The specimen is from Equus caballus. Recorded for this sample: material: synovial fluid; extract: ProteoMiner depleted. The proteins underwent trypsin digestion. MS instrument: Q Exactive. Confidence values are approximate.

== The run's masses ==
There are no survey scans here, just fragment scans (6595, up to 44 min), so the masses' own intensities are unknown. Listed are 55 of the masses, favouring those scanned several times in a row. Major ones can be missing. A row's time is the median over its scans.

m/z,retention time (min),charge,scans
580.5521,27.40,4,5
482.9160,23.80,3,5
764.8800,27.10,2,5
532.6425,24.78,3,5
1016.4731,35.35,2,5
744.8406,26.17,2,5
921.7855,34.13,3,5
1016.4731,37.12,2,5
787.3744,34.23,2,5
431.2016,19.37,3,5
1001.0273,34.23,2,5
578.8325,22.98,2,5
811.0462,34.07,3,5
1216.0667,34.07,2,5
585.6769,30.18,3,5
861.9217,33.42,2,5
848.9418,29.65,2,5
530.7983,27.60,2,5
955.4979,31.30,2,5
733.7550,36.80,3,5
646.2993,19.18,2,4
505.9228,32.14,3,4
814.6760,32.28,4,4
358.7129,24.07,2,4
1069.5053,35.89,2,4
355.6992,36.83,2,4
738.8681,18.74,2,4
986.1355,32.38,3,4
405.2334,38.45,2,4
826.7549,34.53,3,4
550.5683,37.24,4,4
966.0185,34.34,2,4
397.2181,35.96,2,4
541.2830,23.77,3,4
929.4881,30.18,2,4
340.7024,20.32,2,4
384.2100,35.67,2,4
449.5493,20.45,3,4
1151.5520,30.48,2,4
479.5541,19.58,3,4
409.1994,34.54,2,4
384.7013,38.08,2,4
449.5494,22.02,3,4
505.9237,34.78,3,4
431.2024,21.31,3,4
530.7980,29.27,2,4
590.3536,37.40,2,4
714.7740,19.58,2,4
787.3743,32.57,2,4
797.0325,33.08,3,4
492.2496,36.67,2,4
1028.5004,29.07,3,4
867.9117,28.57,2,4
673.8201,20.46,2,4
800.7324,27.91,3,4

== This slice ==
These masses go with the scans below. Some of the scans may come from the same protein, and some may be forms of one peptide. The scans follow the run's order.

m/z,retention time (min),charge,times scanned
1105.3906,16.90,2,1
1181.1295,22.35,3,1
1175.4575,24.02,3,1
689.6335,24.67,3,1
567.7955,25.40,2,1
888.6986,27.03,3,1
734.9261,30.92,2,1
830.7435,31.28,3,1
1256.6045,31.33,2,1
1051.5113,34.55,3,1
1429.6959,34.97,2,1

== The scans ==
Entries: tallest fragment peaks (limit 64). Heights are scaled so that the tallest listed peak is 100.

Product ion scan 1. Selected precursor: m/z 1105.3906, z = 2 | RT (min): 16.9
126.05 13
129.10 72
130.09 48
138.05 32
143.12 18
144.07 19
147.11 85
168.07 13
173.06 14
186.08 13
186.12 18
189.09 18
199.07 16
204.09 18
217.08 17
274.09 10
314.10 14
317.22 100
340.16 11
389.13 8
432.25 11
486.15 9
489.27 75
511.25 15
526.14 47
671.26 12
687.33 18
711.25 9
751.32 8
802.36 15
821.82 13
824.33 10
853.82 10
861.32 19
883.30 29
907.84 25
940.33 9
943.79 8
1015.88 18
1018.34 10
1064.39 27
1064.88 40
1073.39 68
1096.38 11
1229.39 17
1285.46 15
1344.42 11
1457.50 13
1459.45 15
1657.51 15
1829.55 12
Peaks accounted for:
y(1)-H2O	129.10
y(1)-NH3	130.09
y(1)	147.11
int(DG)	173.06
int(GK)	186.12
a(2)	189.09
b(2)-H2O	199.07
b(2)	217.08
b(3)-H2O	314.10
y(3)	317.22
b(4)	389.13
y(4)	432.25
y(5)	489.27
b(5)	526.14
y(7)-CH4SO	687.33
b(7)	711.25
y(7)	751.32
y(8)-CH4SO	802.36
b(9)	883.30
parent-CH4SO²⁺	1073.39
parent-H2O²⁺	1096.38
b(12)	1229.39
b(13)	1344.42
b(14)	1459.45
b(16)-CH4SO	1657.51
Match: DTDGDGKGDAC[Carbamidomethyl]DDDM[Oxidation]DGDGIK + a sodium ion in place of a proton (+21.982 Da) (site open) (90%)
From: Thrombospondin-4 (THBS4, F7E0P3)

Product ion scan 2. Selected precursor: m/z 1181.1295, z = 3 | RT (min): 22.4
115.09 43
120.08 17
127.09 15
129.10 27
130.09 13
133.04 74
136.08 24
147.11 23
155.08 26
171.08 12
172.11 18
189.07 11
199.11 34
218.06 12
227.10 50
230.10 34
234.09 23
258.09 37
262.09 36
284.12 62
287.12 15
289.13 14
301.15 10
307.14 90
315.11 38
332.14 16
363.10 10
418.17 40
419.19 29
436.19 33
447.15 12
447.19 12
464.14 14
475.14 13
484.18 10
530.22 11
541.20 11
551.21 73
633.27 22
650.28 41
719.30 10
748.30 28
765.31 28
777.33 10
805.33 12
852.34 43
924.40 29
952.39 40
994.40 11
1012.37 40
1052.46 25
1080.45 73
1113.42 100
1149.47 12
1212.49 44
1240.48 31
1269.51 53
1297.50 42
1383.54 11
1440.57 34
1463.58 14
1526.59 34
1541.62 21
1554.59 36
Peaks accounted for:
F immonium	120.08
int(GP-CO)	127.09
y(1)-H2O	129.10
y(1)-NH3	130.09
a(1)	133.04
Y immonium	136.08
y(1)	147.11
int(GP)	155.08
int(PE-CO)	199.11
int(C[Carbamidomethyl]G)	218.06
int(PE)	227.10
int(PC[Carbamidomethyl]-CO)	230.10
a(2)	234.09
int(PC[Carbamidomethyl])	258.09
b(2)	262.09
int(PEG)	284.12
y(2)-H2O	289.13
y(2)	307.14
int(C[Carbamidomethyl]GP)	315.11
int(C[Carbamidomethyl]SD)	363.10
y(3)-H2O	418.17
y(3)	436.19
int(PEGY)	447.19
int(TC[Carbamidomethyl]SD)	464.14
int(C[Carbamidomethyl]GPC[Carbamidomethyl])	475.14
int(PC[Carbamidomethyl]PE)	484.18
int(PC[Carbamidomethyl]PEG)	541.20
y(4)	551.21
b(5)	633.27
y(5)	650.28
b(6)	748.30
y(6)	765.31
a(7)	777.33
b(7)	805.33
y(7)	852.34
a(8)	924.40
b(8)	952.39
y(18)²⁺	994.40
y(8)	1012.37
a(9)	1052.46
b(9)	1080.45
y(9)	1113.42
y(10)	1212.49
b(10)	1240.48
y(11)	1269.51
b(11)	1297.50
y(12)	1383.54
y(13)	1440.57
a(13)	1526.59
y(14)	1541.62
b(13)	1554.59
Match: C[Carbamidomethyl]TNTRDGFQC[Carbamidomethyl]GPC[Carbamidomethyl]PEGYTGNGVTC[Carbamidomethyl]SDVDEC[Carbamidomethyl]K (99%)
From: Thrombospondin-4 (THBS4, F7E0P3)

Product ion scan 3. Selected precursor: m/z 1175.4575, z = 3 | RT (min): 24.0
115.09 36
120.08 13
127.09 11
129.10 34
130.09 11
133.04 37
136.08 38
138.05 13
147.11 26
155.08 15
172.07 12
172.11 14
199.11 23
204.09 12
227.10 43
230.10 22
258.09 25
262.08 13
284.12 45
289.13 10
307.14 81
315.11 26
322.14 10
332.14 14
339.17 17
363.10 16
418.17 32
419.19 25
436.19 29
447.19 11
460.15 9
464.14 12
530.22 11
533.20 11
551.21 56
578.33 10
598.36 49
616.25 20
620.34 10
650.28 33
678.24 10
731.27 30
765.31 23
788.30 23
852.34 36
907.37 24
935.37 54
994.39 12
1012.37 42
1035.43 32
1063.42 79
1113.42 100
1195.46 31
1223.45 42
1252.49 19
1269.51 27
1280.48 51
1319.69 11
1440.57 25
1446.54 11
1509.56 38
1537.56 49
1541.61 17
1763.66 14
Against scan 2, the neutral mass is about 17.02 Da lighter. Recurring here: that scan's y(5), y(6), y(7), y(8), y(9), y(11), y(13) and y(14). Shifted by that mass: that scan's b(5) to 616.25, b(6) to 731.27, b(7) to 788.30, b(8) to 935.37, b(9) to 1063.42.
Peaks accounted for:
F immonium	120.08
int(GP-CO)	127.09
y(1)-H2O	129.10
y(1)-NH3	130.09
a(1)	133.04
Y immonium	136.08
y(1)	147.11
int(GP)	155.08
int(GN)	172.07
int(PE-CO)	199.11
int(PE)	227.10
int(PC[Carbamidomethyl]-CO)	230.10
int(PC[Carbamidomethyl])	258.09
b(2)	262.08
int(PEG)	284.12
y(2)-H2O	289.13
y(2)	307.14
int(C[Carbamidomethyl]GP)	315.11
int(GYT)	322.14
int(C[Carbamidomethyl]SD)	363.10
y(3)-H2O	418.17
y(3)	436.19
int(PEGY)	447.19
b(4)	460.15
int(TC[Carbamidomethyl]SD)	464.14
y(4)-H2O	533.20
y(4)	551.21
b(5)	616.25
y(5)	650.28
b(6)	731.27
y(6)	765.31
b(7)	788.30
y(7)	852.34
a(8)	907.37
b(8)	935.37
y(8)	1012.37
a(9)	1035.43
b(9)	1063.42
y(9)	1113.42
y(10)-NH3	1195.46
b(10)	1223.45
y(11)-NH3	1252.49
y(11)	1269.51
b(11)	1280.48
y(13)	1440.57
y(26)-NH3²⁺	1446.54
a(13)	1509.56
b(13)	1537.56
y(14)	1541.61
b(15)	1763.66
Match: C[Carbamidomethyl]TN[Ammonia-loss]TRDGFQC[Carbamidomethyl]GPC[Carbamidomethyl]PEGYTGNGVTC[Carbamidomethyl]SDVDEC[Carbamidomethyl]K (70%)
From: Thrombospondin-4 (THBS4, F7E0P3), if the peptide is right

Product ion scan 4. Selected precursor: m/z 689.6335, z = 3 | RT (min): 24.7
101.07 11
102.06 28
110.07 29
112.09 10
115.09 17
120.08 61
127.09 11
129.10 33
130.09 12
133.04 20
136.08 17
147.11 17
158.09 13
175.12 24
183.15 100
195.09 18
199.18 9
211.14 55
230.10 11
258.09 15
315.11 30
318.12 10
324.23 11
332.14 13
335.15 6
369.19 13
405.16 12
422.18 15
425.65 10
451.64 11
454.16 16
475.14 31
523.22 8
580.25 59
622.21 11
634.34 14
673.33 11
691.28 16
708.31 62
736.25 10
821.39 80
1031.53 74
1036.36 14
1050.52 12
Peaks accounted for:
Q immonium	101.07
E immonium	102.06
R-NH3 immonium	112.09
F immonium	120.08
a(1)	133.04
y(1)-NH3	158.09
y(1)	175.12
int(PI-CO)	183.15
int(PI)	211.14
int(PC[Carbamidomethyl]-CO)	230.10
int(PC[Carbamidomethyl])	258.09
b(3)	315.11
y(2)-NH3	318.12
int(PIL)	324.23
y(2)	335.15
y(3)-NH3	405.16
y(3)	422.18
b(4)	475.14
y(4)	523.22
y(5)	580.25
b(5)	622.21
y(6)-NH3	691.28
y(6)	708.31
b(6)	736.25
y(7)	821.39
y(9)	1031.53
b(9)	1036.36
Match: C[Carbamidomethyl]GPC[Carbamidomethyl]FNNGEPILQGTSC[Carbamidomethyl]R (98%)
From: Complement C8 alpha chain (C8A, A0A5F5PQS3)

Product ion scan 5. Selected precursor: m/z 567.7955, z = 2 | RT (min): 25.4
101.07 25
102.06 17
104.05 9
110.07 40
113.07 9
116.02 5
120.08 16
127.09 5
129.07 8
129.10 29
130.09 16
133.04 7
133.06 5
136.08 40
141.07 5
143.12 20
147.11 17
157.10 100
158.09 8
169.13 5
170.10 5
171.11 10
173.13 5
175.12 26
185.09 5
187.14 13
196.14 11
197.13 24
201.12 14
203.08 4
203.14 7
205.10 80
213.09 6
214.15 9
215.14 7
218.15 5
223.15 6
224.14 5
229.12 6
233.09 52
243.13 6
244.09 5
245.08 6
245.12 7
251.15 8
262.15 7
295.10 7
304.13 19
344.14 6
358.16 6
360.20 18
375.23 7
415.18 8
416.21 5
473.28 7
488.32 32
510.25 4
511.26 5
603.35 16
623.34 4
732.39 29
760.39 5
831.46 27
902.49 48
Peaks accounted for:
E immonium	102.06
M immonium	104.05
y(1)-NH3	158.09
y(1)	175.12
a(2)	205.10
b(2)	233.09
y(2)-NH3	245.12
y(2)	262.15
b(3)	304.13
int(VED)	344.14
int(EDI)	358.16
y(3)	375.23
int(AVED)	415.18
y(4)	488.32
y(5)	603.35
y(6)	732.39
y(7)	831.46
y(8)	902.49
Match: TMAVEDIISR (99%)
From: Complement C8 alpha chain (C8A, A0A5F5PQS3)

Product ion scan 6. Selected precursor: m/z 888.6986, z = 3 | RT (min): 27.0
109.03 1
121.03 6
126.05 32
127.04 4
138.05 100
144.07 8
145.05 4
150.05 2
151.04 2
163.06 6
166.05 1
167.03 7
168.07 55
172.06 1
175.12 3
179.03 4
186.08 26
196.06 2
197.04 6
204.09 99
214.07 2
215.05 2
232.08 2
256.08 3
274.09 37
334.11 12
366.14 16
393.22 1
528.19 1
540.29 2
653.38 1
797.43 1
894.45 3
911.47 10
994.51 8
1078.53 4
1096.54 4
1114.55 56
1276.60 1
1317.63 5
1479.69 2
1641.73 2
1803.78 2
Peaks accounted for:
HexNAc fragment oxonium	138.05
HexNAc fragment oxonium	144.07
HexNAc-2H2O oxonium	168.07
y(1)	175.12
HexNAc-H2O oxonium	186.08
HexNAc oxonium	204.09
NeuAc-H2O oxonium	274.09
HexHexNAc oxonium	366.14
y(3)	393.22
Hex2HexNAc oxonium	528.19
y(4)	540.29
y(5)	653.38
y(7)	797.43
Y0	911.47
Y1	1114.55
Y2	1317.63
Y3	1479.69
Y4	1641.73
Y5	1803.78
Match: NGSLFAFR, glycosylated (about 1752 Da of glycan, composition uncertain), taking the precursor as the M+1 isotope peak (90%)
From: Vitronectin (VTN, F6V881)

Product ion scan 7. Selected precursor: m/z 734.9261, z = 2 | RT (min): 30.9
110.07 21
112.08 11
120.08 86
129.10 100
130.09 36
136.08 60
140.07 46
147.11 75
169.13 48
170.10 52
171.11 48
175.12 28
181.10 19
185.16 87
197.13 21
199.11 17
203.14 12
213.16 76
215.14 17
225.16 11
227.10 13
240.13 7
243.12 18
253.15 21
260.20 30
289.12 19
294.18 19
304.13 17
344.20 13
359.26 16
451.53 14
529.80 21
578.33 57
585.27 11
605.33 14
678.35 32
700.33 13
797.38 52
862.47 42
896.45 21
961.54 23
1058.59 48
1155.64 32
Peaks accounted for:
y(1)-H2O	129.10
y(1)-NH3	130.09
y(1)	147.11
a(2)	185.16
b(2)	213.16
y(2)	260.20
int(PPV)	294.18
y(3)	359.26
y(10)²⁺	529.80
y(11)²⁺	578.33
y(5)	605.33
y(8)	862.47
y(9)	961.54
y(10)	1058.59
y(11)	1155.64
Match: VLTPPVGTVMDVLK (99%)
From: Transforming growth factor-beta-induced protein ig-h3 (TGFBI, F6VB94)

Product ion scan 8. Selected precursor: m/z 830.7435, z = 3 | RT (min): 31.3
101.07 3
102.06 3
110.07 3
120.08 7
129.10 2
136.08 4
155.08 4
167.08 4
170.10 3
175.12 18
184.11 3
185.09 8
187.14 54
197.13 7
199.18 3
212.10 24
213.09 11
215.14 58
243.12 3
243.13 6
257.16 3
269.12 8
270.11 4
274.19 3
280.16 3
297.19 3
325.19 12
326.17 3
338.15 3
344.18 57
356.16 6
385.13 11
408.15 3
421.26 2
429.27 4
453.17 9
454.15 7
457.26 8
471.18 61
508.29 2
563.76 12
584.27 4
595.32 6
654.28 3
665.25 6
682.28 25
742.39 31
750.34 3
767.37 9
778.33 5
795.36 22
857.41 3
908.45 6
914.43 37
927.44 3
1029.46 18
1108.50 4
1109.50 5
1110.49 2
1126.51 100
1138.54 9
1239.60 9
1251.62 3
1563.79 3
Peaks accounted for:
E immonium	102.06
F immonium	120.08
int(PG)	155.08
y(1)	175.12
int(PN-CO)	184.11
int(DP-CO)	185.09
a(2)	187.14
b(2)-H2O	197.13
int(PN)	212.10
int(DP)	213.09
b(2)	215.14
int(LE)	243.13
y(2)-NH3	257.16
int(PGN)	269.12
int(PDG)	270.11
y(2)	274.19
int(PNI)	325.19
b(3)-H2O	326.17
b(3)	344.18
int(PGNS)	356.16
int(PDGD)	385.13
y(3)	421.26
a(4)	429.27
b(4)	457.26
int(PGNSD)	471.18
y(4)	508.29
y(10)²⁺	563.76
y(5)	595.32
y(6)	742.39
y(7)	857.41
y(8)	914.43
b(9)	927.44
y(9)	1029.46
y(10)-H2O	1108.50
y(10)-NH3	1109.50
y(10)	1126.51
b(11)	1138.54
y(11)	1239.60
b(12)	1251.62
y(14)	1563.79
Match: TLEIPGNSDPNIIPDGDFSSFVR (99%)
From: C4a anaphylatoxin (LOC100059239, A0A9L0R7H5)

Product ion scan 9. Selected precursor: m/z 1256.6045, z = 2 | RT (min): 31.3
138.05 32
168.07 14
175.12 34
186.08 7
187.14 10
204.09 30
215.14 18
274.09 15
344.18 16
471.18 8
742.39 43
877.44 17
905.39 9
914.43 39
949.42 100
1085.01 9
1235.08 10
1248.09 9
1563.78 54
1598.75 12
Peaks accounted for:
y(1)	175.12
a(2)	187.14
b(2)	215.14
b(3)	344.18
y(6)	742.39
y(8)	914.43
b(9)	949.42
y(20)²⁺	1085.01
parent-NH3²⁺	1248.09
y(14)	1563.78
Match: TLEIPGNSDPNIIPDGDFSSFVR, carrying a sodium ion in place of a proton (+21.982 Da) at an undetermined site (40%)
From: C4a anaphylatoxin (LOC100059239, A0A9L0R7H5), if the peptide is right

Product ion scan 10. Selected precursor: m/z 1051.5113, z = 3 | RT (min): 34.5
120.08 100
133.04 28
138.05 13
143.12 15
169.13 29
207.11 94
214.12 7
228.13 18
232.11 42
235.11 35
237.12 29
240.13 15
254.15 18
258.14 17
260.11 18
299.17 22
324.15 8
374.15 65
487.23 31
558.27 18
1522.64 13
Peaks accounted for:
F immonium	120.08
a(1)	133.04
int(FS-CO)	207.11
int(VN)	214.12
int(NL)	228.13
a(2)	232.11
int(FS)	235.11
y(2)	237.12
int(GIS-H2O)	240.13
int(PVG)	254.15
int(GIS)	258.14
b(2)	260.11
int(NLA)	299.17
y(3)	324.15
b(3)	374.15
b(4)	487.23
b(5)	558.27
Match: C[Carbamidomethyl]VNLAPGFRC[Carbamidomethyl]DAC[Carbamidomethyl]PVGFSGPVLQGVGISFA (60%)
From: Thrombospondin-4 (THBS4, F7E0P3), if the peptide is right

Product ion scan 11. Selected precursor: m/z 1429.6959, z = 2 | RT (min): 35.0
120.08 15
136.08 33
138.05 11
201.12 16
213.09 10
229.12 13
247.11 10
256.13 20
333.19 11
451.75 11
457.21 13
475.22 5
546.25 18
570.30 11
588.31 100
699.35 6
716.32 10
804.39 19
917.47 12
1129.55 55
Peaks accounted for:
F immonium	120.08
Y immonium	136.08
a(2)	201.12
int(PD)	213.09
b(2)	229.12
int(PGT)	256.13
y(2)	333.19
b(4)-H2O	475.22
b(5)-H2O	546.25
y(5)-H2O	570.30
y(5)	588.31
y(6)-H2O	699.35
y(7)	804.39
y(8)	917.47
y(10)	1129.55
Match: EVYTATSIFQDDFVIPDISEPGTWK (90%)
From: C4a anaphylatoxin (LOC100059239, A0A9L0R7H5)

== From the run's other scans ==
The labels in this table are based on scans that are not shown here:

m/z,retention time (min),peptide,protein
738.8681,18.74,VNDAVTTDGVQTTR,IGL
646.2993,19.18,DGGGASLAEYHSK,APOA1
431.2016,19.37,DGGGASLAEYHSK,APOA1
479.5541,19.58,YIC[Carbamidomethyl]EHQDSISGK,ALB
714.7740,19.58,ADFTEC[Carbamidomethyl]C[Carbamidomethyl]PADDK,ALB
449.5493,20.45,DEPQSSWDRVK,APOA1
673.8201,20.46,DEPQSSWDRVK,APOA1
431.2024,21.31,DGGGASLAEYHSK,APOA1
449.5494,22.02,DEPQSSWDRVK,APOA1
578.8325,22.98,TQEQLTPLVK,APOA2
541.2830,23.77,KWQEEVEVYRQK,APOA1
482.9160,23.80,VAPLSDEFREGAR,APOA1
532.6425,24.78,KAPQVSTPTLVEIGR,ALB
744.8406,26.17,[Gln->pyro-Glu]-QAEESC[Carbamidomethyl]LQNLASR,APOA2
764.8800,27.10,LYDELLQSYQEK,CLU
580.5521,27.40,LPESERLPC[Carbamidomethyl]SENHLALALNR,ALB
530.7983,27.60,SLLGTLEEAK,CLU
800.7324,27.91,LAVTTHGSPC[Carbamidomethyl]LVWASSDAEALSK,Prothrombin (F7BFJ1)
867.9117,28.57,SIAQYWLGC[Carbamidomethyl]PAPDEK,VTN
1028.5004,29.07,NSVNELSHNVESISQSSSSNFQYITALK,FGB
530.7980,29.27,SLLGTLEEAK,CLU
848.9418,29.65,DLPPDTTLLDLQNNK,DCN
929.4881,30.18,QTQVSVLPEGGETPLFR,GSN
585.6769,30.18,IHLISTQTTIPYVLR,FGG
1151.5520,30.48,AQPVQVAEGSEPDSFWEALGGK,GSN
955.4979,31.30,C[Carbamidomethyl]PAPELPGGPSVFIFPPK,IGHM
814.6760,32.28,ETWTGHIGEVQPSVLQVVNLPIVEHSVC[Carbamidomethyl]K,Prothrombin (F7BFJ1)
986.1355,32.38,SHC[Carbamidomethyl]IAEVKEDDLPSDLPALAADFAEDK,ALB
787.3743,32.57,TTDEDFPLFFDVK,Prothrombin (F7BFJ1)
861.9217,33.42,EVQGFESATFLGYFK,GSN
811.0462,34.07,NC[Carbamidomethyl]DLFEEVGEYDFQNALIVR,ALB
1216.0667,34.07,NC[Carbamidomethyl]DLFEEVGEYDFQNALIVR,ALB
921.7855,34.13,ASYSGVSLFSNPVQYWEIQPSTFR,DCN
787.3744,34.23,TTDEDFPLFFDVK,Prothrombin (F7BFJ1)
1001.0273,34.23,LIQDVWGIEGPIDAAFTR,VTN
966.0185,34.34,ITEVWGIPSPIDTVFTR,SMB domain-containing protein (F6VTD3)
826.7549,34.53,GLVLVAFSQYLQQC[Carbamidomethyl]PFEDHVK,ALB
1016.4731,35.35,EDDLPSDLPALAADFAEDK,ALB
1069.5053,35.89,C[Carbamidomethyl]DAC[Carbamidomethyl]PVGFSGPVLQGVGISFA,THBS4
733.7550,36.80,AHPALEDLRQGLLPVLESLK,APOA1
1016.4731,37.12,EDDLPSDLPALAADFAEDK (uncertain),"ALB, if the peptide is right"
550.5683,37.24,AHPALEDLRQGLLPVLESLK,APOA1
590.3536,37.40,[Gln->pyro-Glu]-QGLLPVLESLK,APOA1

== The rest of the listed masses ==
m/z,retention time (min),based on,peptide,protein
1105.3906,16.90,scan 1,"DTDGDGKGDAC[Carbamidomethyl]DDDM[Oxidation]DGDGIK and a sodium ion in place of a proton (+21.982 Da), position not fixed by the fragments",THBS4
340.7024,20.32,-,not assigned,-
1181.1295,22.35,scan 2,C[Carbamidomethyl]TNTRDGFQC[Carbamidomethyl]GPC[Carbamidomethyl]PEGYTGNGVTC[Carbamidomethyl]SDVDEC[Carbamidomethyl]K,THBS4
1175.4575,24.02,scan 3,C[Carbamidomethyl]TN[Ammonia-loss]TRDGFQC[Carbamidomethyl]GPC[Carbamidomethyl]PEGYTGNGVTC[Carbamidomethyl]SDVDEC[Carbamidomethyl]K (uncertain),"THBS4, if the peptide is right"
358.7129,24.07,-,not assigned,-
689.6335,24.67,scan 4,C[Carbamidomethyl]GPC[Carbamidomethyl]FNNGEPILQGTSC[Carbamidomethyl]R,C8A
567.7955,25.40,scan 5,TMAVEDIISR,C8A
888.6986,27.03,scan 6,"NGSLFAFR, glycosylated (about 1752 Da of glycan, composition uncertain), taking the precursor as the M+1 isotope peak",VTN
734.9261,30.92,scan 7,VLTPPVGTVMDVLK,TGFBI
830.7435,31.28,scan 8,TLEIPGNSDPNIIPDGDFSSFVR,C4a anaphylatoxin (A0A9L0R7H5)
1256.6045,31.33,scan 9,TLEIPGNSDPNIIPDGDFSSFVR with a sodium ion in place of a proton (+21.982 Da) (unlocalised) (only a guess),"C4a anaphylatoxin (A0A9L0R7H5), if the peptide is right"
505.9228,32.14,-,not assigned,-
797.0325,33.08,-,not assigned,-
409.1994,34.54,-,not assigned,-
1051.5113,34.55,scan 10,C[Carbamidomethyl]VNLAPGFRC[Carbamidomethyl]DAC[Carbamidomethyl]PVGFSGPVLQGVGISFA (uncertain),"THBS4, if the peptide is right"
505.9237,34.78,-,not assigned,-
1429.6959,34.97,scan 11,EVYTATSIFQDDFVIPDISEPGTWK,C4a anaphylatoxin (A0A9L0R7H5)
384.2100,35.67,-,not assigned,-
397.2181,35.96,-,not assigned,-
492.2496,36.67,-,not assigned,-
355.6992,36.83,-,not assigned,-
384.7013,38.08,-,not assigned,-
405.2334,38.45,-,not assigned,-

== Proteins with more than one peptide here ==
- Scans 1 and 2: 2 peptides of Thrombospondin-4 (THBS4, F7E0P3). These scans cover residues 301-331 and 556-576 of its 961 residues. Scans 3 and 10 may belong here too.
- Scans 4 and 5: 2 peptides of Complement C8 alpha chain (C8A, A0A5F5PQS3). These scans cover residues 418-427 and 504-521 of its 589 residues.
- Scans 8 and 11: 2 peptides of C4a anaphylatoxin (LOC100059239, A0A9L0R7H5). These scans cover residues 190-214 and 957-979 of its 1744 residues. Scan 9 may belong here too.